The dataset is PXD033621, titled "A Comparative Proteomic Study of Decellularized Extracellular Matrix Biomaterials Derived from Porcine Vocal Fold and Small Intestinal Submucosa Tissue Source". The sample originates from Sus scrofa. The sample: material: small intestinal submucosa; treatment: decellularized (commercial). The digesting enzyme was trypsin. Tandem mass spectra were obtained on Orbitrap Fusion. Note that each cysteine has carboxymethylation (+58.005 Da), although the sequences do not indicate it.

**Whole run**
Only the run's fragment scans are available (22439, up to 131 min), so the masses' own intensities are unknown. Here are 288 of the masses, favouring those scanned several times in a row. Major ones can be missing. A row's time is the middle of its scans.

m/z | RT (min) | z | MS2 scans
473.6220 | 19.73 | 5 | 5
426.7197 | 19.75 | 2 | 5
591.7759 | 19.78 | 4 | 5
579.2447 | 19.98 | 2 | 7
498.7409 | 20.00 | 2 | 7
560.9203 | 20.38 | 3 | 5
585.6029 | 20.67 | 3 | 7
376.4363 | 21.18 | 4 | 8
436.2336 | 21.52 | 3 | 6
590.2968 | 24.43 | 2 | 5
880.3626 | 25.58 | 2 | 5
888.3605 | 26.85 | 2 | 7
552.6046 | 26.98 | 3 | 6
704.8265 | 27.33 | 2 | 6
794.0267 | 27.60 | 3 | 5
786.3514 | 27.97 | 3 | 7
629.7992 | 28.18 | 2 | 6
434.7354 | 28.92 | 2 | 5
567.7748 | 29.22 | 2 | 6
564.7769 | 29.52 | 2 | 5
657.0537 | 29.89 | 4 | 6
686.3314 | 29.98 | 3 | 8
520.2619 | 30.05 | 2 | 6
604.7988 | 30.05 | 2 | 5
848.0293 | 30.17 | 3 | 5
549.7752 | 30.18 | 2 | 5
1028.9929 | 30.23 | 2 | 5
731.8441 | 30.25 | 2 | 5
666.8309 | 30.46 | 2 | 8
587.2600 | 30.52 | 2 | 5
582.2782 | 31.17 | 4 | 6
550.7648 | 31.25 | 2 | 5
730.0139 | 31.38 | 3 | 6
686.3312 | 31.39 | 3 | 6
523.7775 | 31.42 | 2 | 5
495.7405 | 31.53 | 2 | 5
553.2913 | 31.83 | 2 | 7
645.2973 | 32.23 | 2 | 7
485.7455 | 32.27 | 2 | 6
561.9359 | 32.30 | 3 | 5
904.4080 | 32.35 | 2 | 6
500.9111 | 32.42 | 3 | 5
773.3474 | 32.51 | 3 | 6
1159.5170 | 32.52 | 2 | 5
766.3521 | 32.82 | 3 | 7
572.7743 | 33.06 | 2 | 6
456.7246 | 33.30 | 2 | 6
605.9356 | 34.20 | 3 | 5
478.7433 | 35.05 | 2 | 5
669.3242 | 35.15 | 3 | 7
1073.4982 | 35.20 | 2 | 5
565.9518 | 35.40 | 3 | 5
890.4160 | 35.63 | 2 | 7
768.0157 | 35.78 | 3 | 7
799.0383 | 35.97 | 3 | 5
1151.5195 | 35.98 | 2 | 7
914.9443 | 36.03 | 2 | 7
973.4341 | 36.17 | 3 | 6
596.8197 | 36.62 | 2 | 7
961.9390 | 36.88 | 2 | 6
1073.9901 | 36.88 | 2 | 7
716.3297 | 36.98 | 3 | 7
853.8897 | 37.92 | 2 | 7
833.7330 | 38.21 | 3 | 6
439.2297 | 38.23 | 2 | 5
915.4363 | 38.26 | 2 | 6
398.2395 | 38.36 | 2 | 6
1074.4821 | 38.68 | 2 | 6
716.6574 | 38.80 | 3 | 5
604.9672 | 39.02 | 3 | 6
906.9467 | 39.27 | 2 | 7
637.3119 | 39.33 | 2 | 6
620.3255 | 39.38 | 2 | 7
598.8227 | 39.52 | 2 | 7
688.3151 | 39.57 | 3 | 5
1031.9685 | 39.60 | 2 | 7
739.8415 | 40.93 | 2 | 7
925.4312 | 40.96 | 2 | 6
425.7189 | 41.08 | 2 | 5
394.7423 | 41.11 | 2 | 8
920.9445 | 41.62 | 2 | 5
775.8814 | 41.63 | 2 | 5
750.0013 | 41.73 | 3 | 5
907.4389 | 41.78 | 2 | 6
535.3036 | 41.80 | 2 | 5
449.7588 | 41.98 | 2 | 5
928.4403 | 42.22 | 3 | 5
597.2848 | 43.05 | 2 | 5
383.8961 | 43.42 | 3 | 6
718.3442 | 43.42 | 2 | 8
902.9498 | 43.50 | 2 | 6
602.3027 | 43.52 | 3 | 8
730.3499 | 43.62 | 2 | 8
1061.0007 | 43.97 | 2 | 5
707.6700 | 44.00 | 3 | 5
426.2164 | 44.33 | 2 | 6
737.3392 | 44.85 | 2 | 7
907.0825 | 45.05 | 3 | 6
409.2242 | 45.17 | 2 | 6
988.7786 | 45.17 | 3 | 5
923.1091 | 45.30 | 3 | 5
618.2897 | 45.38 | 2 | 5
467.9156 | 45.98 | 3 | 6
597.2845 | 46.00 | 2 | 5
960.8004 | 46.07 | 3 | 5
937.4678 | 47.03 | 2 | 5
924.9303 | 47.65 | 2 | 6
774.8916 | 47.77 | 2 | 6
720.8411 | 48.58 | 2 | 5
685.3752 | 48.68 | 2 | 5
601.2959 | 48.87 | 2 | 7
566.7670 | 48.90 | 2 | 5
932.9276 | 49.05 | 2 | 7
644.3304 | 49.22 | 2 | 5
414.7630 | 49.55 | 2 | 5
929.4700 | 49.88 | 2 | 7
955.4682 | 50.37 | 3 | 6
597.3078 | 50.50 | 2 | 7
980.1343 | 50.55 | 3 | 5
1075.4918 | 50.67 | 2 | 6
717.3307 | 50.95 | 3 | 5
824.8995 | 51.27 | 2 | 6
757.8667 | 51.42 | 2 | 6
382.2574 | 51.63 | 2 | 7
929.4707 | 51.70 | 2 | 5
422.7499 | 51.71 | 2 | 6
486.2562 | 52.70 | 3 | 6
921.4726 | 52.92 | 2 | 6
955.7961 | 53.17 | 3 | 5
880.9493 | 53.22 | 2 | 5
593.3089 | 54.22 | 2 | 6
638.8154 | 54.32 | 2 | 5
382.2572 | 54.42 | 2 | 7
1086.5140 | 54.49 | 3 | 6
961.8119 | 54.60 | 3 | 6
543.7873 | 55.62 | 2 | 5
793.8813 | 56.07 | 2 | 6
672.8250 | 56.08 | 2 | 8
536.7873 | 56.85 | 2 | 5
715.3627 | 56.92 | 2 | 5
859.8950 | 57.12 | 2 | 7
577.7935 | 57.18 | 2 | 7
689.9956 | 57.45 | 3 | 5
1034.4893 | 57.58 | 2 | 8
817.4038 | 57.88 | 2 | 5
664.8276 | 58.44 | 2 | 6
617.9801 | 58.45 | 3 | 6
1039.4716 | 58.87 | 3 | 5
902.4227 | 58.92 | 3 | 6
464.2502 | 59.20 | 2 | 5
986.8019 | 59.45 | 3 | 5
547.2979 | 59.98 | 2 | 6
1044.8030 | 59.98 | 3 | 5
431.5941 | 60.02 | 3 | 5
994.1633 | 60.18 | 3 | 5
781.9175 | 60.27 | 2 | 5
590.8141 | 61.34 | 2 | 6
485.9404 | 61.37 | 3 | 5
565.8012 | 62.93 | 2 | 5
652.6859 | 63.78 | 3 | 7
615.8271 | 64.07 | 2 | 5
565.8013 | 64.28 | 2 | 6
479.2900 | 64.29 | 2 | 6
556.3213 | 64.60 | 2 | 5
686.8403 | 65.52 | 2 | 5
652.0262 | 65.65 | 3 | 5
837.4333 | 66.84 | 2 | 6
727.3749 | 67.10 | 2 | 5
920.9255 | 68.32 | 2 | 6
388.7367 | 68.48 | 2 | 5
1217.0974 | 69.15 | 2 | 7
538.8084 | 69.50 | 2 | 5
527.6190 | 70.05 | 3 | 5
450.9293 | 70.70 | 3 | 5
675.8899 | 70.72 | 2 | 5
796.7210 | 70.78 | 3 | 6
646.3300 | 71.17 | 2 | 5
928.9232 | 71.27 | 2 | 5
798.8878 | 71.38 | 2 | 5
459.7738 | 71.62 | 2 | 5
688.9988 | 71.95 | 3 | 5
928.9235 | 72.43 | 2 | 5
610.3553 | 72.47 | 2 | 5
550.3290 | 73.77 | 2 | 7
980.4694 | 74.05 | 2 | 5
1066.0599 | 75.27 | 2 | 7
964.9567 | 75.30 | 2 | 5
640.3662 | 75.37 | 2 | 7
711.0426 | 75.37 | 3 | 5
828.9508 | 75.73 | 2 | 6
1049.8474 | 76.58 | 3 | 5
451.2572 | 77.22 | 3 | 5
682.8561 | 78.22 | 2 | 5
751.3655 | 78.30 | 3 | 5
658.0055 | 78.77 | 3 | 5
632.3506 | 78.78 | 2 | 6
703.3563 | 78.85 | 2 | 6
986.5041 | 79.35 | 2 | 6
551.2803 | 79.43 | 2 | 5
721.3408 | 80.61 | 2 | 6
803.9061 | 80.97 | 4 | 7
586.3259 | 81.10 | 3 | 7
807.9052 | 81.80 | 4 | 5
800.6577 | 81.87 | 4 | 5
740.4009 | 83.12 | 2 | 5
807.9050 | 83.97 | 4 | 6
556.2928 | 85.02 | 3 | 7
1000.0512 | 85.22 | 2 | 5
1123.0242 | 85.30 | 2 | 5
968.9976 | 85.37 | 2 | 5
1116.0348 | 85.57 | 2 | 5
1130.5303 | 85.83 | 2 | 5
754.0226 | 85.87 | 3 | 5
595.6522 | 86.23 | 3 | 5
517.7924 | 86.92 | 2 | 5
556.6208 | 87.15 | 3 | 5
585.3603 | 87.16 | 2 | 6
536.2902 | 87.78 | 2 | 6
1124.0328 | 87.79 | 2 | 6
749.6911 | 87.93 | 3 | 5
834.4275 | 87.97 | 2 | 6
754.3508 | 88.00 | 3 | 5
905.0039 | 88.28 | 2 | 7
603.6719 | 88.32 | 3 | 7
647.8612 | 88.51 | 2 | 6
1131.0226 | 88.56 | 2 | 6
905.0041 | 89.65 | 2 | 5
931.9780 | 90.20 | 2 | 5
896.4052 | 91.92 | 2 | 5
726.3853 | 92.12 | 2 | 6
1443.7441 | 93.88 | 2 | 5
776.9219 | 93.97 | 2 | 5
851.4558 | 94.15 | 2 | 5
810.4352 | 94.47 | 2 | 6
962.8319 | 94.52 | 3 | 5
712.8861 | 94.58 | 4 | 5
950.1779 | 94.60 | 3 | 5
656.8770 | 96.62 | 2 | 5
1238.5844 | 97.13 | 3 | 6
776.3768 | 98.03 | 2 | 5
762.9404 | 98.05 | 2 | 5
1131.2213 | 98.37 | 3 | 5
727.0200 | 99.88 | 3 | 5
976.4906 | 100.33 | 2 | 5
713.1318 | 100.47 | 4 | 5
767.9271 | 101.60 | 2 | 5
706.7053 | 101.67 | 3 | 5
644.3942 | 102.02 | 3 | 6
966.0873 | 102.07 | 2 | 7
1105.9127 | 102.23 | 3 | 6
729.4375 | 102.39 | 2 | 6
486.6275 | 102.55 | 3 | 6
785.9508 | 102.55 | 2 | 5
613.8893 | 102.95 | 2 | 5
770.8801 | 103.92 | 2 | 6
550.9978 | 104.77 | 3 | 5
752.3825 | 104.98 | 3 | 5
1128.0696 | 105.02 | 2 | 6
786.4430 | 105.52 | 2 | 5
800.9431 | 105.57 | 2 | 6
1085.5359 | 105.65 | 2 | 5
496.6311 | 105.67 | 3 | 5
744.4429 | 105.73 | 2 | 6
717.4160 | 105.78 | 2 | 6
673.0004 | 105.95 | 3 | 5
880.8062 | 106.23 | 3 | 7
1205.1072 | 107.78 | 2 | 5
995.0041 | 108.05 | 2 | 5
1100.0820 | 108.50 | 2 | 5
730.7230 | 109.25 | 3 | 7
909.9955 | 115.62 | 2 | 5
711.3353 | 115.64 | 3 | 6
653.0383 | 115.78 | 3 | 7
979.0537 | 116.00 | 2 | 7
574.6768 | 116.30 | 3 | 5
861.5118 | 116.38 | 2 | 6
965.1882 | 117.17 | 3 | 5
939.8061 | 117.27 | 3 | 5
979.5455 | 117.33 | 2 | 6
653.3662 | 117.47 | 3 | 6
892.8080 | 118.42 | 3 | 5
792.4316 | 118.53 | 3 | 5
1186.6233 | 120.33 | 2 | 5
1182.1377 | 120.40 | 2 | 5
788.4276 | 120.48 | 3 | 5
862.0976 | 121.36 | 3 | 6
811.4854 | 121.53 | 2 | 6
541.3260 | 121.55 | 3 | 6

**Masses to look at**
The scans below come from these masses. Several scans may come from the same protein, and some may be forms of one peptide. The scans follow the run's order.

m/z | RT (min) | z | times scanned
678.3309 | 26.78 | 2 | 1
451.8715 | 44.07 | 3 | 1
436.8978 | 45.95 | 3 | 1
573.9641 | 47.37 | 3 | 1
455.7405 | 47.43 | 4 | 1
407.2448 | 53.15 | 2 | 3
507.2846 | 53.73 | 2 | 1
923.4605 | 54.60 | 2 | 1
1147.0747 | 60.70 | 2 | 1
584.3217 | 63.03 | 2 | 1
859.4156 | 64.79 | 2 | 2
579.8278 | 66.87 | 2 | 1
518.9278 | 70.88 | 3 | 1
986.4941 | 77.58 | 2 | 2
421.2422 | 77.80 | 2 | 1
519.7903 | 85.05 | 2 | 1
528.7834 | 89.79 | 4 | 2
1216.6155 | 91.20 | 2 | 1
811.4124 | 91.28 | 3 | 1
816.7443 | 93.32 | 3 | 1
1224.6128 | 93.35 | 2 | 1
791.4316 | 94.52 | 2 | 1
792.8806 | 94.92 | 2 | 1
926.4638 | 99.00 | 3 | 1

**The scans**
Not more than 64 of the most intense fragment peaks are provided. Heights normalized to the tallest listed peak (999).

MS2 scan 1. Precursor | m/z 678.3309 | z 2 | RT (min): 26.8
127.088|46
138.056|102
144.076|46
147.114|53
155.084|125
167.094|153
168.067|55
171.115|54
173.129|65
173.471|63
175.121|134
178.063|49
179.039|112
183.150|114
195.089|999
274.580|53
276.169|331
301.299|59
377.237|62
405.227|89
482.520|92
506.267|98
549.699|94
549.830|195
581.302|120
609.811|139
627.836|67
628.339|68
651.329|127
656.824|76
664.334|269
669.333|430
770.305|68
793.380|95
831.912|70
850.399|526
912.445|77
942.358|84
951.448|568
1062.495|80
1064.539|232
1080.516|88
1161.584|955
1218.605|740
Annotated peaks: y1 +R (175.121), y2 +T (276.169), y6 (664.334), y7 +E (793.380), y10 +LTG (1064.539), y11 +P (1161.584), y11++ (581.302), y12 +G (1218.605), y12++ (609.811), b2 +HG (195.089), b4 +PL (405.227), b5 +T (506.267), b9 (850.399), b10 +T (951.448), b11 +E (1080.516), b11-H2O (1062.495), a2 (167.094), precursor-H2O++ (669.333), int. GP-CO (127.088), int. GP (155.084)
Peptide call: HGPLTGEGTTETR 0.99
From: Tenascin-X (A0A8D1Y3U0)

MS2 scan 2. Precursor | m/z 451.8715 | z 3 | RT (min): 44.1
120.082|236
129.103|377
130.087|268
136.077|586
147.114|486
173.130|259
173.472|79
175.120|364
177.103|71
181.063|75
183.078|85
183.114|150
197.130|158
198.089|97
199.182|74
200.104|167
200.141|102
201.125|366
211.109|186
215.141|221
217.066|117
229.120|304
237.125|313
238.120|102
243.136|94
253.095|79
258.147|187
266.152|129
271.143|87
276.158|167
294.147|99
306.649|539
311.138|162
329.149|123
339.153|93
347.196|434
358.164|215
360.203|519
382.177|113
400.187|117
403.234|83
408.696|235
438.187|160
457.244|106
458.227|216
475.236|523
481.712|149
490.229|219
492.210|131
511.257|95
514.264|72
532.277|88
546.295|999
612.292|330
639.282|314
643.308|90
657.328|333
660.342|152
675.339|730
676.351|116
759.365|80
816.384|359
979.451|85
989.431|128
Annotated peaks: y1 +R (175.120), y3 +GQ (360.203), y4 +D (475.236), y4++ (238.120), y5 +H (612.292), y5++ (306.649), y6 +F (759.365), y7 +G (816.384), y7++ (408.696), y8 +Y (979.451), y8++ (490.229), y7-NH3++ (400.187), y8-NH3++ (481.712), b2-CH4SO (198.089), imm. F (120.082), imm. Y (136.077)
Peptide call: M(+15.99)NLYGFHDGQR 0.99
From: Tenascin-X (A0A8D1Y3U0)

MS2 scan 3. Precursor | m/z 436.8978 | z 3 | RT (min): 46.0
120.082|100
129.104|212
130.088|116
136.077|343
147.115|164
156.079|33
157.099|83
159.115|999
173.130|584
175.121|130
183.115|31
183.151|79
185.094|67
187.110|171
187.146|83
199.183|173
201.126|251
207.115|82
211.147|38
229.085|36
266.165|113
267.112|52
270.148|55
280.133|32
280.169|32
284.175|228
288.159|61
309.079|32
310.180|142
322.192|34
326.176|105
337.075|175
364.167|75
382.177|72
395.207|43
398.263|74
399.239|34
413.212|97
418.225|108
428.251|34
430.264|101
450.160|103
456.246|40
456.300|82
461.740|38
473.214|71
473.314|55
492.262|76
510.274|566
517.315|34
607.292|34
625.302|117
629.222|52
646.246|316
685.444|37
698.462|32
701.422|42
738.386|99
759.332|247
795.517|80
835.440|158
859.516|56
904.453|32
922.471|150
Annotated peaks: y1 +K (147.115), y2 +H (284.175), y3++ +E (207.115), y4 +P (510.274), y5 +D (625.302), y6 +L (738.386), y7 +P (835.440), y7++ (418.225), y8 +S (922.471), y8++ (461.740), b2 +SV (187.110), b3 +T (288.159), y1-H2O (129.104), y1-NH3 (130.088), y2-H2O (266.165), y3-H2O (395.207), y4-H2O (492.262), y5-H2O (607.292), b3-H2O (270.148), b5-H2O (456.246), a2 (159.115), int. SP-CO (157.099), int. VT-CO (173.130), int. VT-H2O (183.115), int. PL-CO (183.151), int. SP (185.094), int. VT (201.126), int. PL (211.147), int. EH (267.112), int. PLD (326.176), int. PEH (364.167)
Peptide call: SVTVSPLDPEHK 0.99
From: Tenascin-X (A0A8D1Y3U0)

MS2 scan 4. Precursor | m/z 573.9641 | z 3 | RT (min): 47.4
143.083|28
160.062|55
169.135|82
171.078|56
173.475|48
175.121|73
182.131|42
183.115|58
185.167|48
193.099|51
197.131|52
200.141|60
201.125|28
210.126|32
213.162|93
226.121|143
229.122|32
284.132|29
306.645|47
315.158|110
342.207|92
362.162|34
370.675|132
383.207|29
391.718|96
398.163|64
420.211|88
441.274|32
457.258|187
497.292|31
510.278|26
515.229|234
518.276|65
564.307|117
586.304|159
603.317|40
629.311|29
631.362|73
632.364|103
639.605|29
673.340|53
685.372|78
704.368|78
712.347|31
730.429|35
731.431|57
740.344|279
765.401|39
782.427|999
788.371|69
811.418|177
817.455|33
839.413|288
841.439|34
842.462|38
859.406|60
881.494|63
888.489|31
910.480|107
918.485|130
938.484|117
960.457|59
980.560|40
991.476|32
Annotated peaks: y1 +R (175.121), y4 +GPQ (457.258), y5 +E (586.304), y6 +V (685.372), y7 +P (782.427), y7++ (391.718), y8 +V (881.494), y9 +V (980.560), b4 (515.229), b5++ +P (306.645), b6 +Q (740.344), b6++ (370.675), b7 +V (839.413), b7++ (420.211), b8 +V (938.484), b9++ +P (518.276), y3-NH3 (383.207), y7-NH3 (765.401), b6-NH3++ (362.162), a6 (712.347), a7 (811.418), int. VP-CO (169.135), int. VP (197.131), int. VE-CO (201.125), int. QP (226.121), int. VE (229.122)
Peptide call: DRDQPQVVPVEGPQR 0.99
From: Tenascin-X (A0A8D1Y3U0)
Looks chimeric with: TSTADYSTFR (2+), giving y4 (510.278), y5 (673.340), y6 (788.371), y7 (859.406), y8 (960.457)

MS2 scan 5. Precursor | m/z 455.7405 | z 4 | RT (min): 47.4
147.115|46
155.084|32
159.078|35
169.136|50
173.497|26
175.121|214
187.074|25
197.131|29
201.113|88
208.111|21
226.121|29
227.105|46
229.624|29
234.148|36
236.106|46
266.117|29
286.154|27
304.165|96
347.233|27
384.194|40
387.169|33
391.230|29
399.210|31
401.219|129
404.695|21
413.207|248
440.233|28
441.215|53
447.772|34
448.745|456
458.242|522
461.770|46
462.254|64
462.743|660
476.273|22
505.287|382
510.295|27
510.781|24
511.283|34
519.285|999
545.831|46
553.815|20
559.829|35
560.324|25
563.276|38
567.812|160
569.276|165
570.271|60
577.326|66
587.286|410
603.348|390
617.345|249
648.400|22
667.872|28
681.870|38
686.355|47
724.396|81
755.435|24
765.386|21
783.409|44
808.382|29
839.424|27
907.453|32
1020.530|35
Annotated peaks: y1 +R (175.121), y2 +E (304.165), y3 +P (401.219), y3++ (201.113), y4 +G (458.242), y4++ (229.624), y5 +E (587.286), y6 +V (686.355), y7 +P (783.409), b3 +DRD (387.169), b7++ (413.207), b8++ +V (462.743), b9++ +L (519.285), b10++ +P (567.812), b11++ +V (617.345), b12++ +E (681.870), y2-H2O (286.154), y3-NH3 (384.194), y4-H2O (440.233), y4-NH3 (441.215), y5-H2O (569.276), b7-NH3 (808.382), b7-NH3++ (404.695), b8-NH3 (907.453), b9-NH3 (1020.530), int. GP (155.084), int. PV-CO (169.136), int. PV (197.131), int. PQ (226.121), int. PE (227.105)
Peptide call: DRDGRPQVLPVEGPER 0.99
From: Tenascin-X (A0A8D1Y3U0)
Looks chimeric with: ADFTEISK (2+), giving y1 (147.115), b2 (187.074), y2 (234.148), y3 (347.233), y5 (577.326), y6 (724.396), y7 (839.424)

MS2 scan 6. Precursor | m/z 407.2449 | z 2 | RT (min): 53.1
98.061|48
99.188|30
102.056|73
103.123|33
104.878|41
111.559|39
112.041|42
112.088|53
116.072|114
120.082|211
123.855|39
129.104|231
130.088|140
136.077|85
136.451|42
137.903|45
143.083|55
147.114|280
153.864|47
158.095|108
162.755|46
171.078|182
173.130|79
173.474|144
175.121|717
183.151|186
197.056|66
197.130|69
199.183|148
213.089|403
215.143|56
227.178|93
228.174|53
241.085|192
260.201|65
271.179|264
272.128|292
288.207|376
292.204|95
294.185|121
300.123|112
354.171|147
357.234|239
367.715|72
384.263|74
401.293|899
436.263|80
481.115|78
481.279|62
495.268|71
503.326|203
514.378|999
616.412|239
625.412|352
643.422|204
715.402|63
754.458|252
Annotated peaks: y1 +R (175.121), y2 +L (288.207), y3 +L (401.293), y4 +L (514.378), b2 +DP (213.089), b3 +S (300.123), y1-NH3 (158.095), y2-NH3 (271.179), y3-NH3 (384.263), y5-H2O++ (292.204), a3 (272.128), int. LL-CO (199.183), int. LL (227.178), imm. R-NH3 (112.088)
Peptide call: DPSLLLR 0.90
From: Bone morphogenetic protein 15 (BMP15, A0A4X1SUJ1)

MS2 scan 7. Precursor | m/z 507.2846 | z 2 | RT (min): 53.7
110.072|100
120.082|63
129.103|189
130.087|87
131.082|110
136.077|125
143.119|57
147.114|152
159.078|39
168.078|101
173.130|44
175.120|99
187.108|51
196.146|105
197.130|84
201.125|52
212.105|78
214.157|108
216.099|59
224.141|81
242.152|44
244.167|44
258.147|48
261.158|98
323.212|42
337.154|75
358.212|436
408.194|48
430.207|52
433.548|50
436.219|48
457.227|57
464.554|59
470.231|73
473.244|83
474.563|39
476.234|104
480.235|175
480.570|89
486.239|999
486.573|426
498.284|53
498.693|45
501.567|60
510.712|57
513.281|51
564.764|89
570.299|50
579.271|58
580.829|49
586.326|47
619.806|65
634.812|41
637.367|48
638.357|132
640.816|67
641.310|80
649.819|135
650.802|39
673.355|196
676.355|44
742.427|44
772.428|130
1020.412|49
Annotated peaks: y1 +K (147.114), y2 +N (261.158), y3 +P (358.212), y4 +D (473.244), y5 +L (586.326), y6 +S (673.355), y7 +V (772.428), b2 +QL (242.152), y1-H2O (129.103), y1-NH3 (130.087), b2-H2O (224.141), b3-H2O (323.212), b6-H2O (638.357), a2 (214.157), precursor-H2O++ (498.284)
Peptide call: QLVSLDPNK 0.99
From: a variant or close relative of Serpin domain-containing protein (A0A8D0S8K0)

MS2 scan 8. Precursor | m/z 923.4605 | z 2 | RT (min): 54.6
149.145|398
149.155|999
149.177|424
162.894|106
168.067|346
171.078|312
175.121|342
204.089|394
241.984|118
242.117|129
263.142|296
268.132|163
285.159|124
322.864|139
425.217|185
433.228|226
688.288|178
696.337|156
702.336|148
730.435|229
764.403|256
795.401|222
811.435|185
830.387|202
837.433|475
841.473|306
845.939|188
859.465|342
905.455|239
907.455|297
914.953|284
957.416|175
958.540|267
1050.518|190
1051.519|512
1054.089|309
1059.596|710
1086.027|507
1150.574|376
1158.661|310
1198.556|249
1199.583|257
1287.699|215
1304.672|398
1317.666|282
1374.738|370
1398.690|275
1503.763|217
Annotated peaks: y7 (730.435), y8 +E (859.465), y9 +V (958.540), y10 +T (1059.596), y11 +V (1158.661), y12 +E (1287.699), y13 +S (1374.738), y14 +E (1503.763), b7 (688.288), y8-H2O (841.473), precursor-NH3++ (914.953)
Peptide call: VGGEESEVTVEGLEAGRK 0.90
From: Tenascin-X (A0A8D1Y3U0)

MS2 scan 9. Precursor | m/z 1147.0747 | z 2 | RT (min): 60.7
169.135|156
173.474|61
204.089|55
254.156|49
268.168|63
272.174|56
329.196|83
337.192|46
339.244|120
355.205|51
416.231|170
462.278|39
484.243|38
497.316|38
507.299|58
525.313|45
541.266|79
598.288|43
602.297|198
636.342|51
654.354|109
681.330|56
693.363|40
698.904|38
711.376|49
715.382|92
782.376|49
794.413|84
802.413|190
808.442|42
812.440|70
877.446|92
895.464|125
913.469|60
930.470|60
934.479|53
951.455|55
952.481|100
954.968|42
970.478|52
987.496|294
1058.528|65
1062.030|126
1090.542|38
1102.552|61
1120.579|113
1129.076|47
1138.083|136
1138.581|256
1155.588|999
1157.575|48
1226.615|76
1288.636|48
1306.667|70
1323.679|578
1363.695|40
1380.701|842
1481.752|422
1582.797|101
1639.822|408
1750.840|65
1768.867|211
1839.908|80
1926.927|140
Annotated peaks: y2 +PR (272.174), y3 +G (329.196), y4 +S (416.231), y6 +GE (602.297), y7 +L (715.382), y8 +S (802.413), y9 +Q (930.470), y10 +G (987.496), y11 +A (1058.528), y12 +P (1155.588), y13 +A (1226.615), y14 +P (1323.679), y15 +G (1380.701), y16 +T (1481.752), y17 +T (1582.797), y18 +G (1639.822), y19 +E (1768.867), y20 +A (1839.908), y21 +S (1926.927), y23++ +PV (1062.030), y24++ +G (1090.542), b3 +LGP (268.168), b6 +VSA (525.313), b7 +E (654.354), b8 +G (711.376), b10 +TT (913.469), b13 +GPA (1138.581), b15 +PA (1306.667), b16 +G (1363.695), y19-H2O (1750.840), y21-H2O++ (954.968), b6-H2O (507.299), b7-H2O (636.342), b8-H2O (693.363), b9-H2O (794.413), b10-H2O (895.464), b11-H2O (952.481), b13-H2O (1120.579), a6 (497.316), precursor-H2O++ (1138.083), int. PAPA (337.192), int. PVSAE (484.243), int. PVSAEG (541.266)
Peptide call: LGPVSAEGTTGPAPAGQSLGESGPR 0.99
From: Tenascin-X (A0A8D1Y3U0)

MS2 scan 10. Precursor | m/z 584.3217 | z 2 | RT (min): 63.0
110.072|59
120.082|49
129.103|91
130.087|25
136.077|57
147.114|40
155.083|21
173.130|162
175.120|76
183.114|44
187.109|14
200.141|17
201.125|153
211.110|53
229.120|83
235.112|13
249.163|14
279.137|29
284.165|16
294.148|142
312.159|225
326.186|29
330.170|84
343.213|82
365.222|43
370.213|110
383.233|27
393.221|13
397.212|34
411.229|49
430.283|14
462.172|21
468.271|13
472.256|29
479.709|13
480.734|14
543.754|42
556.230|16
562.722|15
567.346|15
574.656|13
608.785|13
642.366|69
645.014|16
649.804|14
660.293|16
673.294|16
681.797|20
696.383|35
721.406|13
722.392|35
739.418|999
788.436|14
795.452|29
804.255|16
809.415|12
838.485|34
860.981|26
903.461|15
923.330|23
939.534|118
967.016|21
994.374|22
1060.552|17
Annotated peaks: y1 +R (175.120), y3 +PA (343.213), y4 +E (472.256), y6 +GL (642.366), y7 +P (739.418), y7++ (370.213), y8 +V (838.485), y9 +T (939.534), b2 +EV (229.120), b3 +T (330.170), y3-NH3 (326.186), y7-H2O (721.406), y7-NH3 (722.392), b2-H2O (211.110), b3-H2O (312.159), b4-H2O (411.229), a2 (201.125), int. PG (155.083), int. PGLE (397.212)
Peptide call: EVTVPGLEPAR 0.99
From: Tenascin-X (A0A8D1Y3U0)

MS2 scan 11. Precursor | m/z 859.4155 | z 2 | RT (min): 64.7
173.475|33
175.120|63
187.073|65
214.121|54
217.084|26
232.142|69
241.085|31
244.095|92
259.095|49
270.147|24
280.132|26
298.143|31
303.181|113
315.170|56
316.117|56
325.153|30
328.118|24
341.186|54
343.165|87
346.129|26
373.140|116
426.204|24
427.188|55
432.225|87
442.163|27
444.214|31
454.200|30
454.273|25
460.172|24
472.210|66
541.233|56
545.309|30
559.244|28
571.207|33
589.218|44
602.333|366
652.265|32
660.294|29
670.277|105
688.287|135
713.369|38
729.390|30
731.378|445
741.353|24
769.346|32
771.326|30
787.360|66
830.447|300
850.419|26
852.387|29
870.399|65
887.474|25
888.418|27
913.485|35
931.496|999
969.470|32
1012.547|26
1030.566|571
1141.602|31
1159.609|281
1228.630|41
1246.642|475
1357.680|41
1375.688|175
Relative to scan 8, this peptide measures about 128.09 Da lighter. Shared peaks include scan 8's b7. Moved by the same mass: scan 8's y7 to 602.333 (y6 here), y8 to 731.378 (y7 here), y9 to 830.447 (y8 here), y10 to 931.496 (y9 here), y11 to 1030.566 (y10 here).
Annotated peaks: y1 +R (175.120), y2 +G (232.142), y3 +A (303.181), y4 +E (432.225), y5 +L (545.309), y6 +G (602.333), y7 +E (731.378), y8 +V (830.447), y9 +T (931.496), y10 +V (1030.566), y11 +E (1159.609), y12 +S (1246.642), y13 +E (1375.688), b3 +VGG (214.121), b4 +E (343.165), b5 +E (472.210), b6 +S (559.244), b7 +E (688.287), b8 +V (787.360), y7-H2O (713.369), y9-H2O (913.485), y10-H2O (1012.547), y11-H2O (1141.602), y12-H2O (1228.630), y13-H2O (1357.680), b4-H2O (325.153), b5-H2O (454.200), b6-H2O (541.233), b7-H2O (670.277), b8-H2O (769.346), b9-H2O (870.399), b10-H2O (969.470), a4 (315.170), a5 (444.214), a7 (660.294), precursor-H2O++ (850.419), int. GE (187.073), int. ES (217.084), int. EE-H2O (241.085), int. GGE (244.095), int. EE (259.095), int. GEE (316.117), int. EES-H2O (328.118), int. EES (346.129), int. GGEE (373.140)
Peptide call: VGGEESEVTVEGLEAGR 0.99
From: Tenascin-X (A0A8D1Y3U0)

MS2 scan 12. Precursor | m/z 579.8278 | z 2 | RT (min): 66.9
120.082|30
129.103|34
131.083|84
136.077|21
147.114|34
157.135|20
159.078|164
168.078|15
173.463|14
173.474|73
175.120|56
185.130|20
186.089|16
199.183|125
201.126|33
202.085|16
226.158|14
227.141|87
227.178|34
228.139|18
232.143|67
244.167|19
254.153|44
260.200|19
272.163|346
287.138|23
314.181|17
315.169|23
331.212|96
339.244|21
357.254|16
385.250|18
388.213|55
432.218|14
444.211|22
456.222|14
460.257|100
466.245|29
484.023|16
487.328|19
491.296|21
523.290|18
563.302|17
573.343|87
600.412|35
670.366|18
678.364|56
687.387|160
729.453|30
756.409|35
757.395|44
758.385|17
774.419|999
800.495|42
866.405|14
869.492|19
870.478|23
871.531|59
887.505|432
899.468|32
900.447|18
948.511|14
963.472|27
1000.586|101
Annotated peaks: y1 +R (175.120), y2 +G (232.143), y3 +V (331.212), y4 +E (460.257), y5 +L (573.343), y6 +N (687.387), y7 +S (774.419), y8 +I (887.505), y9 +L (1000.586), b2 +SA (159.078), b3 +L (272.163), b4 +I (385.250), y6-NH3 (670.366), y7-H2O (756.409), y7-NH3 (757.395), y8-H2O (869.492), y8-NH3 (870.478), b3-H2O (254.153), a2 (131.083), a3 (244.167), a4 (357.254), int. AL-CO (157.135), int. AL (185.130), int. LI-CO (199.183), int. IS (201.126), int. SN (202.085), int. LI (227.178), int. NL (228.139), int. ISN (315.169), int. SNLE (444.211)
Peptide call: SALISNLEVGR 0.99
From: Tenascin-X (A0A8D1Y3U0)

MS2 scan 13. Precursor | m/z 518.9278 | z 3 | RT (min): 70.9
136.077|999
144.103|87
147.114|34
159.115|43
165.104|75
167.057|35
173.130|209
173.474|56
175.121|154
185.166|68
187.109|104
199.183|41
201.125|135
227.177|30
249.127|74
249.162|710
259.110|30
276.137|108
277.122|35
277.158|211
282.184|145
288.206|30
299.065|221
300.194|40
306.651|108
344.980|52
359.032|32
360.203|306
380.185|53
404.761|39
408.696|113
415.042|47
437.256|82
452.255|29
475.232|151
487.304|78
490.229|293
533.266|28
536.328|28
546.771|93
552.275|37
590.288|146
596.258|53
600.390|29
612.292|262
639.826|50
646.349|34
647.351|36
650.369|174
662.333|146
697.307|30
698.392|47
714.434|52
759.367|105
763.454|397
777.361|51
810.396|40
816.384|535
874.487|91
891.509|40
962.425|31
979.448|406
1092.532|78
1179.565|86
Annotated peaks: y1 +R (175.121), y3 +GQ (360.203), y4 +D (475.232), y5 +H (612.292), y5++ (306.651), y6 +F (759.367), y6++ (380.185), y7 +G (816.384), y7++ (408.696), y8 +Y (979.448), y8++ (490.229), y9 +L (1092.532), y9++ (546.771), y10 +S (1179.565), y10++ (590.288), y11++ +V (639.826), b2 +YL (277.158), y8-NH3 (962.425), a2 (249.162), int. VS-CO (159.115), int. SL-CO (173.130), int. VS (187.109), int. SL (201.125), int. LVS-H2O (282.184), int. LVS (300.194), imm. Y (136.077)
Peptide call: YLVSLYGFHDGQR 0.99
From: Tenascin-X (A0A8D1Y3U0)

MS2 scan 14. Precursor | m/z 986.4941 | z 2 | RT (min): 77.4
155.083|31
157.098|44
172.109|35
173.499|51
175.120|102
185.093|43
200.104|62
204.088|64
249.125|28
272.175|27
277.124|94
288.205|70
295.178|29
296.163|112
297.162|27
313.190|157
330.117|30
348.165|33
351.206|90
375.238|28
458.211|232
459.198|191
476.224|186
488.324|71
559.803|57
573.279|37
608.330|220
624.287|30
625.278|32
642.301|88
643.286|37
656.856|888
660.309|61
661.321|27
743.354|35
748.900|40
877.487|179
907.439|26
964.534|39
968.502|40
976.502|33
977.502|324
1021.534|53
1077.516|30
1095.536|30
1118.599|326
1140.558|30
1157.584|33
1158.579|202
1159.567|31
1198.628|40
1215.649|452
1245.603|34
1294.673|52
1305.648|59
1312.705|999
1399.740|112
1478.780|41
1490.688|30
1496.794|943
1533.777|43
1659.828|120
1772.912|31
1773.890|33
Annotated peaks: y1 +R (175.120), y2 +L (288.205), y3 +S (375.238), y4 +L (488.324), y7 +PYE (877.487), y9 +GS (1021.534), y10 +P (1118.599), y10++ (559.803), y11 +P (1215.649), y11++ (608.330), y12 +P (1312.705), y12++ (656.856), y13 +S (1399.740), y14 +P (1496.794), y14++ (748.900), y15 +M(+31.99) (1659.828), y16 +L (1772.912), b2 +QA (200.104), b3 +L (313.190), b4 +M(+31.99) (476.224), b5 +P (573.279), b6 +S (660.309), b11 (1095.536), y11-NH3 (1198.628), y14-H2O (1478.780), b3-H2O (295.178), b3-NH3 (296.163), b4-H2O (458.211), b4-NH3 (459.198), b6-H2O (642.301), b6-NH3 (643.286), b11-H2O (1077.516), a2 (172.109), precursor-H2O++ (977.502), int. PG (155.083), int. PS-CO (157.098), int. PS (185.093), int. LM(+31.99) (277.124), int. ALM(+31.99) (348.165)
Peptide call: QALM(+31.99)PSPPPGSPYELSLR 0.90
From: Tenascin-X (A0A8D1Y3U0)

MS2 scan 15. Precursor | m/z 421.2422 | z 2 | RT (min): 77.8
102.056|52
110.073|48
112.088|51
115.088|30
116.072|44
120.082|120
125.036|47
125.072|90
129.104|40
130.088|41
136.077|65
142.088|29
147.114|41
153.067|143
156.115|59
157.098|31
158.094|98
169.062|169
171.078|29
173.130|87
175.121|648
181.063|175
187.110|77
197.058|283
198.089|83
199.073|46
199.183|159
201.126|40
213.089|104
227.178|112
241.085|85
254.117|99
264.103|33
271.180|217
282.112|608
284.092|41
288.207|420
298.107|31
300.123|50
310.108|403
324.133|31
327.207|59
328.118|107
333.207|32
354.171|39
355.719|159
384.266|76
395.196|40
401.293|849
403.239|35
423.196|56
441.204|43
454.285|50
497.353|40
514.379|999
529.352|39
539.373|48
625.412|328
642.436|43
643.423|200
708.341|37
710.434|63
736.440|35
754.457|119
Compared with scan 6, this peptide measures about 27.99 Da heavier. The peaks in common include scan 6's y1, y2, y3 and y4. Shifted by that mass: that scan's b2 to 241.085, b3 to 328.118.
Annotated peaks: y1 +R (175.121), y2 +L (288.207), y3 +L (401.293), y4 +L (514.379), b2 +(+27.99)-DP (241.085), b3 +S (328.118), b4 +L (441.204), y1-NH3 (158.094), y2-NH3 (271.180), y3-NH3 (384.266), y4-NH3 (497.353), b3-H2O (310.108), b4-H2O (423.196), a2 (213.089), a3 (300.123), int. SL-CO (173.130), int. LL-CO (199.183), int. SL (201.126), int. LL (227.178), imm. R-NH3 (112.088)
Peptide call: (+27.99)-DPSLLLR 0.85
From: Bone morphogenetic protein 15 (BMP15, A0A4X1SUJ1)

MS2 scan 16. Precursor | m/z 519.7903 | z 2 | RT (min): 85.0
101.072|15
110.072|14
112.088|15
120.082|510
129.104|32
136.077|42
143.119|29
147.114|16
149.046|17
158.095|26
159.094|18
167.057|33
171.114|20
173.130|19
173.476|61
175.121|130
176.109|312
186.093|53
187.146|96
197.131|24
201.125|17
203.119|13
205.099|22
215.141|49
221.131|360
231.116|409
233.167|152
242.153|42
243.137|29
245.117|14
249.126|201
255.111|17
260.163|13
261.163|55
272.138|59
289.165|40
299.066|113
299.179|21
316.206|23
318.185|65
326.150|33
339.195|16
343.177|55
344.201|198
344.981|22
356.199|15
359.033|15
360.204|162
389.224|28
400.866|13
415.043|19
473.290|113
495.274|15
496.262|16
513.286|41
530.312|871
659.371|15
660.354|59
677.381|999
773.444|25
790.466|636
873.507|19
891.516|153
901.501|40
Annotated peaks: y1 +R (175.121), y2 +N (289.165), y3 +A (360.204), y4 +I (473.290), y5 +G (530.312), y6 +F (677.381), y6++ (339.195), y7 +L (790.466), y8 +T (891.516), b2 +FT (249.126), y1-NH3 (158.095), y2-NH3 (272.138), y3-NH3 (343.177), y5-NH3 (513.286), y6-NH3 (660.354), y7-NH3 (773.444), y8-H2O (873.507), b2-H2O (231.116), b3-H2O (344.201), a2 (221.131), int. GI-CO (143.119), int. GI (171.114), int. TL-CO (187.146), int. TL-H2O (197.131), int. FG (205.099), int. TL (215.141), int. LF-CO (233.167), int. GIA (242.153), int. LF (261.163), int. LFG (318.185), int. GIAN (356.199), int. FGIA (389.224), imm. R-NH3 (112.088), imm. F (120.082)
Peptide call: FTLFGIANR 0.99
From: Tenascin-X (A0A8D1Y3U0)

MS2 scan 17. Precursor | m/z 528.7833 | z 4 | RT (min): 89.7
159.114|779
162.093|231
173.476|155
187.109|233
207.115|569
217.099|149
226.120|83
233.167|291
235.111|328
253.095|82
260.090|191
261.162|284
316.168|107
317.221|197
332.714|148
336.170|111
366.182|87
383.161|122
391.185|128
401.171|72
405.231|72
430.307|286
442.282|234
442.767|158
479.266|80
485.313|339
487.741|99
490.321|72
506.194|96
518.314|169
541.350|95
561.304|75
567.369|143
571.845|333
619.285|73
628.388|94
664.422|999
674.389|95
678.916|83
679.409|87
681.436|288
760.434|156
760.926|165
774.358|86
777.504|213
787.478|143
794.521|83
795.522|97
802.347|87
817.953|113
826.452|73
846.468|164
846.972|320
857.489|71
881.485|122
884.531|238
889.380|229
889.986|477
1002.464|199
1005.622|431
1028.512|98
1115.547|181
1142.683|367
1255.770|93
Annotated peaks: y3 +GIK (317.221), y3++ (159.114), y4 +L (430.307), y5 +H (567.369), y6 +P (664.422), y6++ (332.714), y7 +L (777.504), y9 +DI (1005.622), y10 +H (1142.683), y10++ (571.845), y11 +L (1255.770), y11++ (628.388), y12++ +T (678.916), y13++ +Y (760.434), y14++ +D (817.953), y15++ +G (846.468), y16++ +S (889.986), b2 +FS (235.111), b2-H2O (217.099), b3-H2O (316.168), a2 (207.115), int. SV (187.109), int. HD (253.095), int. SGD (260.090), int. LHD (366.182), int. PHLG (405.231), int. LHDI (479.266), int. PHLGI (518.314), y15++ 13C (846.972)
Peptide call: FSVSGDYTLHDILPHLGIK 0.99
From: a variant or close relative of Serpin domain-containing protein (A0A8D0S8K0)

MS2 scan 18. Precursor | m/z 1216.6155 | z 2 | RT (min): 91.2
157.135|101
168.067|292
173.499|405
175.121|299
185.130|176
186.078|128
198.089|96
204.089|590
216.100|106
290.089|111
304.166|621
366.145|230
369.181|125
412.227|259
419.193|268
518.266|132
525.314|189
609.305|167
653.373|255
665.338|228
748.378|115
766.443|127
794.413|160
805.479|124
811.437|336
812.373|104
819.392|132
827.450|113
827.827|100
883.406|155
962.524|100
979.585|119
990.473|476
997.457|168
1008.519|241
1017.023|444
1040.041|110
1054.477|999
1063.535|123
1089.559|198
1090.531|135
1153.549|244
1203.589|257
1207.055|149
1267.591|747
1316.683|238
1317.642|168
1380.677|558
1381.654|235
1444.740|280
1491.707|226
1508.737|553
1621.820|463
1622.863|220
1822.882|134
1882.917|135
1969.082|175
Annotated peaks: y1 +R (175.121), y2 +E (304.166), y3 +D (419.193), y4 +V (518.266), y5 +F (665.338), y6 +M(+15.99) (812.373), y7 +A (883.406), y8 +N (997.457), y9 +G (1054.477), y10 +V (1153.549), y11 +N (1267.591), y12 +L (1380.677), y13 +Q (1508.737), y14 +L (1621.820), y18++ (1017.023), b2 +AL (185.130), b8 (811.437), y6-CH4SO (748.378), y9-CH4SO (990.473), y11-CH4SO (1203.589), y12-CH4SO (1316.683), y13-CH4SO (1444.740), y13-NH3 (1491.707), y18-NH3++ (1008.519), b8-NH3 (794.413), a2 (157.135), int. SQ-H2O (198.089), int. SQ (216.100), int. PSNL (412.227), int. PSNLL (525.314), int. PSNLLQ (653.373)
Peptide call: ALSQPSNLLQLNVGNAM(+15.99)FVDER 0.99
From: Serpin domain-containing protein (A0A8D0S8K0)

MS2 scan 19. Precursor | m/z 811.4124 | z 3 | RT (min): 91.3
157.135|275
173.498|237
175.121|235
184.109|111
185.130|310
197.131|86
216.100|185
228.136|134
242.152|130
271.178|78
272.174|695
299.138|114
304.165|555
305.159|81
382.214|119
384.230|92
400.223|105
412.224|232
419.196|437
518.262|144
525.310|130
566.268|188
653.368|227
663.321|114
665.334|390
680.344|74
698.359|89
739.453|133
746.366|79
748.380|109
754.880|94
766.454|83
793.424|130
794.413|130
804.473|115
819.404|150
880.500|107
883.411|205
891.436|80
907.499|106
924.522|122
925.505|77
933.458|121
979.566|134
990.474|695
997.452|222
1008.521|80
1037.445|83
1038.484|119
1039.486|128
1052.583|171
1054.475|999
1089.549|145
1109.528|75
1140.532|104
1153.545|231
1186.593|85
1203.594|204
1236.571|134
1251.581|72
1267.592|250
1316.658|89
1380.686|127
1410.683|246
The same neutral mass as scan 18, at another charge and at about the same time. The peaks in common include that scan's y4, y5, y7, y8, y9, y10, y11 and y12.
Annotated peaks: y1 +R (175.121), y2 +E (304.165), y3 +D (419.196), y4 +V (518.262), y5 +F (665.334), y7 +AM(+15.99) (883.411), y8 +N (997.452), y9 +G (1054.475), y10 +V (1153.545), y11 +N (1267.592), y12 +L (1380.686), y13++ +Q (754.880), b2 +AL (185.130), b4 +SQ (400.223), b7 +PSN (698.359), b9 +LL (924.522), b10 +Q (1052.583), y7-CH4SO (819.404), y8-CH4SO (933.458), y9-CH4SO (990.474), y9-NH3 (1037.445), y10-CH4SO (1089.549), y11-CH4SO (1203.594), y13-NH3++ (746.366), b4-H2O (382.214), b7-H2O (680.344), b8-H2O (793.424), b8-NH3 (794.413), b9-NH3 (907.499), a2 (157.135), int. SQ (216.100), int. NL (228.136), int. LQ (242.152), int. PSN (299.138), int. LNVG (384.230), int. PSNL (412.224), int. PSNLL (525.310), int. PSNLLQ (653.368)
Peptide call: ALSQPSNLLQLNVGNAM(+15.99)FVDER 0.99
From: Serpin domain-containing protein (A0A8D0S8K0)

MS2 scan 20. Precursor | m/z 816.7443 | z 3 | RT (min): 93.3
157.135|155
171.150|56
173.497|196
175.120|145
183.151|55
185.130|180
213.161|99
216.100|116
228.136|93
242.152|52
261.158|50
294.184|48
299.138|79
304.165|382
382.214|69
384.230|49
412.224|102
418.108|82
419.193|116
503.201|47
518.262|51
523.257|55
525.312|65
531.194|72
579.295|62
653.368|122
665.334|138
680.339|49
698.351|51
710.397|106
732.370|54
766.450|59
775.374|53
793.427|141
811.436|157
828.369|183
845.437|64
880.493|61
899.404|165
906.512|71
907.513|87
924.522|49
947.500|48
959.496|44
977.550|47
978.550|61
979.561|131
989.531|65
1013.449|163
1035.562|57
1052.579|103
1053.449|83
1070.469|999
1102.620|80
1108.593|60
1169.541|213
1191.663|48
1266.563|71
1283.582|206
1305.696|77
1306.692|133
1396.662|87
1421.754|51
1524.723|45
Relative to scan 18, the neutral mass is about 15.99 Da heavier. The peaks in common include that scan's b2, b8, y1, y2, y3, y4 and y5. Shifted by that mass: scan 18's y6 to 828.369, y7 to 899.404, y8 to 1013.449, y9 to 1070.469, y10 to 1169.541.
Annotated peaks: y1 +R (175.120), y2 +E (304.165), y3 +D (419.193), y4 +V (518.262), y5 +F (665.334), y6 +M(+31.99) (828.369), y7 +A (899.404), y8 +N (1013.449), y9 +G (1070.469), y10 +V (1169.541), y11 +N (1283.582), y12 +L (1396.662), y13 +Q (1524.723), b2 +AL (185.130), b7 (698.351), b8 +L (811.436), b9 +L (924.522), b10 +Q (1052.579), y9-NH3 (1053.449), y11-NH3 (1266.563), b4-H2O (382.214), b7-H2O (680.339), b8-H2O (793.427), b9-H2O (906.512), b9-NH3 (907.513), b10-NH3 (1035.562), a2 (157.135), int. SQ (216.100), int. NL (228.136), int. LQ (242.152), int. PSN (299.138), int. LNVG (384.230), int. PSNL (412.224), int. PSNLL (525.312), int. PSNLLQ (653.368)
Peptide call: ALSQPSNLLQLNVGNAM(+31.99)FVDER 0.90
From: Serpin domain-containing protein (A0A8D0S8K0)

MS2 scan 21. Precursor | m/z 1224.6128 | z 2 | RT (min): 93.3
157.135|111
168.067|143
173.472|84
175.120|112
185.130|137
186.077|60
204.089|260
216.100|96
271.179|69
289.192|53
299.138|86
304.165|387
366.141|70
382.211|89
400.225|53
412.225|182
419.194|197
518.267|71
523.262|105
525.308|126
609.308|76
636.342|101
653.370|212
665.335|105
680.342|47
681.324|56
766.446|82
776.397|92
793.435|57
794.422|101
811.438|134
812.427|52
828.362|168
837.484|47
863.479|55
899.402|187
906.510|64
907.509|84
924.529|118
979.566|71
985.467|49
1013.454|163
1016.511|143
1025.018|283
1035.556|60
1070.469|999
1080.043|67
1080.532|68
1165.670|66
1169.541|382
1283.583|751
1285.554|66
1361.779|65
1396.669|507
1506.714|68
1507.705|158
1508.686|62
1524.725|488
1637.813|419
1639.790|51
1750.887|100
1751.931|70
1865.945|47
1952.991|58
The same neutral mass as scan 20, at another charge and at about the same time. Recurring here: that scan's y6, y7, y8, y9, y10, y11, y12 and y13.
Annotated peaks: y1 +R (175.120), y2 +E (304.165), y3 +D (419.194), y4 +V (518.267), y5 +F (665.335), y6 +M(+31.99) (828.362), y7 +A (899.402), y8 +N (1013.454), y9 +G (1070.469), y10 +V (1169.541), y11 +N (1283.583), y12 +L (1396.669), y13 +Q (1524.725), y14 +L (1637.813), y15 +L (1750.887), y18++ +PSN (1025.018), b2 +AL (185.130), b4 +SQ (400.225), b8 (811.438), b9 +L (924.529), b11 +QL (1165.670), y13-H2O (1506.714), y13-NH3 (1507.705), y18-NH3++ (1016.511), y19-H2O++ (1080.043), y19-NH3++ (1080.532), b4-H2O (382.211), b7-H2O (680.342), b7-NH3 (681.324), b8-H2O (793.435), b8-NH3 (794.422), b9-H2O (906.510), b9-NH3 (907.509), b10-NH3 (1035.556), a2 (157.135), int. SQ (216.100), int. PSN (299.138), int. PSNL (412.225), int. PSNLL (525.308), int. PSNLLQ (653.370)
Peptide call: ALSQPSNLLQLNVGNAM(+31.99)FVDER 0.90
From: Serpin domain-containing protein (A0A8D0S8K0)

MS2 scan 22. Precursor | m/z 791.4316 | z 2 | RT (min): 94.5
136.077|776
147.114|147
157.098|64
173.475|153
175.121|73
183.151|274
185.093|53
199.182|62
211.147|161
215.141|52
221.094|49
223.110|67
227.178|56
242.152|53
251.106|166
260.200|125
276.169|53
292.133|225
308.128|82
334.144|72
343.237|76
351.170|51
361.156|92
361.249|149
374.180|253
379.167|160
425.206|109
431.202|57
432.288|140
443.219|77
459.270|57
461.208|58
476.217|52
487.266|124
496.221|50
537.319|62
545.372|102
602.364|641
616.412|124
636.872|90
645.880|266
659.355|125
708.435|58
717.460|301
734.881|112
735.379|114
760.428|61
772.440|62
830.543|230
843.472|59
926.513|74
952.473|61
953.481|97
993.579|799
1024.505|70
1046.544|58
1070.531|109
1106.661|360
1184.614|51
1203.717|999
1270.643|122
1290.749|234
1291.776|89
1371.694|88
Annotated peaks: y1 +K (147.114), y2 +L (260.200), y3 +T (361.249), y4 +A (432.288), y5 +L (545.372), y6 +A (616.412), y7 +T (717.460), y8 +L (830.543), y9 +M(+31.99) (993.579), y10 +I (1106.661), y11 +P (1203.717), y11++ (602.364), y12 +S (1290.749), y12++ (645.880), b3 +AGY (292.133), b4 +S (379.167), b5 +P (476.217), y3-H2O (343.237), y12-H2O++ (636.872), b4-H2O (361.156), a4 (351.170), int. SP-CO (157.098), int. PI-CO (183.151), int. SP (185.093), int. PI (211.147), int. LT (215.141), int. GY (221.094), int. YS-CO (223.110), int. YS (251.106), int. GYS (308.128), int. PIM(+31.99) (374.180), int. PIM(+31.99)L (487.266), int. PIM(+31.99)LTA (659.355), imm. Y (136.077)
Peptide call: AGYSPIM(+31.99)LTALATLK 0.90
From: KN motif and ankyrin repeat domain-containing protein 2 (KANK2, A0A4X1VJ09)

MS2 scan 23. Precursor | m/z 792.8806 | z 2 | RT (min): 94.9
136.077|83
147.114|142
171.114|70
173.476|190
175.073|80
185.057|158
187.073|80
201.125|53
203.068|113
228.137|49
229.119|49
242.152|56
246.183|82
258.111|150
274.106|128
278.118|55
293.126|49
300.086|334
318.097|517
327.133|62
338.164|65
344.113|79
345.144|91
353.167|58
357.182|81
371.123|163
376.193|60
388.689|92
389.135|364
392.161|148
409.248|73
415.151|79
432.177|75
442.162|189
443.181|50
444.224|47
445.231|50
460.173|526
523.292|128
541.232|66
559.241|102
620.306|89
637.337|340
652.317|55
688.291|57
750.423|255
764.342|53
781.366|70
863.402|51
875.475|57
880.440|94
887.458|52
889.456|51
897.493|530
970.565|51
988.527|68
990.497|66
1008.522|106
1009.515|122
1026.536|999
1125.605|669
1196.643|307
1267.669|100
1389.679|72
Annotated peaks: y1 +K (147.114), y2 +V (246.183), y3 +Y (409.248), y4 +N (523.292), y5 +N (637.337), y6 +I (750.423), y7 +F (897.493), y8 +E (1026.536), y9 +V (1125.605), y10 +A (1196.643), y11 +A (1267.669), b2 +DS (203.068), b3 +D (318.097), b4 +A (389.135), b5 +A (460.173), b6 +V (559.241), b7 +E (688.291), y5-NH3 (620.306), y8-H2O (1008.522), y8-NH3 (1009.515), b2-H2O (185.057), b3-H2O (300.086), b4-H2O (371.123), b5-H2O (442.162), b6-H2O (541.232), a2 (175.073), a5 (432.177), int. AV (171.114), int. DA (187.073), int. VE-CO (201.125), int. IN (228.137), int. VE (229.119), int. AAV (242.152), int. DAA (258.111), int. SDA (274.106), int. NY (278.118), int. SDAA (345.144), int. DAAV (357.182), int. VEF (376.193), int. NNY (392.161), imm. Y (136.077)
Peptide call: DSDAAVEFINNYVK 0.99
From: Serpin domain-containing protein (A0A8D0S8K0)

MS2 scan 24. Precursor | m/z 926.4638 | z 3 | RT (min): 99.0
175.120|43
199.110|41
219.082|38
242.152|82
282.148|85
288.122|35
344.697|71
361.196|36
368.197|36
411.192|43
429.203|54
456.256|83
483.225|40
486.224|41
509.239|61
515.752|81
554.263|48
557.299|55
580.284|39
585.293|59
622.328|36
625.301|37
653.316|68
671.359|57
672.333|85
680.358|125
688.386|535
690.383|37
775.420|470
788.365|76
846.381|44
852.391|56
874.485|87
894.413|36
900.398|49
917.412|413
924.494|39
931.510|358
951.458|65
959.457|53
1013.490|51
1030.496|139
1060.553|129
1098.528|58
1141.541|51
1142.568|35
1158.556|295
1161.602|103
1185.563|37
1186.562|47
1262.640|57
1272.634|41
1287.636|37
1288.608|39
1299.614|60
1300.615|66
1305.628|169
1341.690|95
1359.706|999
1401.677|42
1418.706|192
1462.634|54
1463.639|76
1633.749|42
Annotated peaks: y1 +R (175.120), y6 (688.386), y6++ (344.697), y7 +S (775.420), y8 +V (874.485), y9 +G (931.510), y10 +E (1060.553), y11 +T (1161.602), y12 +T (1262.640), y13 +P (1359.706), y13++ (680.358), b6 (554.263), b7 +A (625.301), b8 +Y (788.365), b9 +E (917.412), b10 +I (1030.496), b11 +Q (1158.556), b12 +F (1305.628), b13 +I (1418.706), y6-NH3 (671.359), y13-H2O (1341.690), b12-NH3 (1288.608), b13-NH3 (1401.677), int. PT (199.110), int. IQ (242.152), int. SPP (282.148), int. TEG (288.122), int. PGNV (368.197), int. PTTE (429.203), int. PGNVD (483.225), int. PTTEG (486.224), int. PTTEGV (585.293)
Peptide call: APGNVDAYEIQFIPTTEGVSPPFTAR 0.98
From: Tenascin-X (A0A8D1Y3U0)

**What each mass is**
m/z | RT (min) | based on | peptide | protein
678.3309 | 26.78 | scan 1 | HGPLTGEGTTETR | Tenascin-X (A0A8D1Y3U0)
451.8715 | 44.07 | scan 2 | M(+15.99)NLYGFHDGQR | Tenascin-X (A0A8D1Y3U0)
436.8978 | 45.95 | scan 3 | SVTVSPLDPEHK | Tenascin-X (A0A8D1Y3U0)
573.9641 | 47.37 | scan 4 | DRDQPQVVPVEGPQR | Tenascin-X (A0A8D1Y3U0)
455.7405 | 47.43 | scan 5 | DRDGRPQVLPVEGPER | Tenascin-X (A0A8D1Y3U0)
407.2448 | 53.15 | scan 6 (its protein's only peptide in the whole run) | DPSLLLR | BMP15 (rests on one peptide)
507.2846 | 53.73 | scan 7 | QLVSLDPNK | a variant or close relative of Serpin domain-containing protein (A0A8D0S8K0)
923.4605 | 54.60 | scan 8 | VGGEESEVTVEGLEAGRK | Tenascin-X (A0A8D1Y3U0)
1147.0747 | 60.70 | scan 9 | LGPVSAEGTTGPAPAGQSLGESGPR | Tenascin-X (A0A8D1Y3U0)
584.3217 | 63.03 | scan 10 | EVTVPGLEPAR | Tenascin-X (A0A8D1Y3U0)
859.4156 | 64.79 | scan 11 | VGGEESEVTVEGLEAGR | Tenascin-X (A0A8D1Y3U0)
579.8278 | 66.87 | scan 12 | SALISNLEVGR | Tenascin-X (A0A8D1Y3U0)
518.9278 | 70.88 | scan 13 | YLVSLYGFHDGQR | Tenascin-X (A0A8D1Y3U0)
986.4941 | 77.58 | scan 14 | QALM(+31.99)PSPPPGSPYELSLR | Tenascin-X (A0A8D1Y3U0)
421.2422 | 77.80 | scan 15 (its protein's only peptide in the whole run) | (+27.99)-DPSLLLR | BMP15 (rests on one peptide)
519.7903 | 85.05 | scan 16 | FTLFGIANR | Tenascin-X (A0A8D1Y3U0)
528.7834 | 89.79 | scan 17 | FSVSGDYTLHDILPHLGIK | a variant or close relative of Serpin domain-containing protein (A0A8D0S8K0)
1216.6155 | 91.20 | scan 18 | ALSQPSNLLQLNVGNAM(+15.99)FVDER | Serpin domain-containing protein (A0A8D0S8K0)
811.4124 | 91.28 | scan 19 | ALSQPSNLLQLNVGNAM(+15.99)FVDER | Serpin domain-containing protein (A0A8D0S8K0)
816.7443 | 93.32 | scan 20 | ALSQPSNLLQLNVGNAM(+31.99)FVDER | Serpin domain-containing protein (A0A8D0S8K0)
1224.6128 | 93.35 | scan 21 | ALSQPSNLLQLNVGNAM(+31.99)FVDER | Serpin domain-containing protein (A0A8D0S8K0)
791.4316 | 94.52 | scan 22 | AGYSPIM(+31.99)LTALATLK | KANK2
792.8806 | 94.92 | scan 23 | DSDAAVEFINNYVK | Serpin domain-containing protein (A0A8D0S8K0)
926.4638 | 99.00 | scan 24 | APGNVDAYEIQFIPTTEGVSPPFTAR | Tenascin-X (A0A8D1Y3U0)

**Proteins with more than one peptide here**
- Scans 1, 2, 3, 4, 5, 8, 9, 10, 11, 12, 13, 14, 16 and 24: 14 peptides of Tenascin-X (A0A8D1Y3U0). These scans cover residues 765-790, 1261-1278, 1345-1370, 1441-1468, 1471-1479, 1674-1691, 1891-1901, 2112-2124, 2307-2319, 2417-2427 and 3466-3490 of its 4077 residues.
- Scans 7, 17, 18, 19, 20, 21 and 23: 4 peptides of Serpin domain-containing protein (A0A8D0S8K0) or of its close relatives.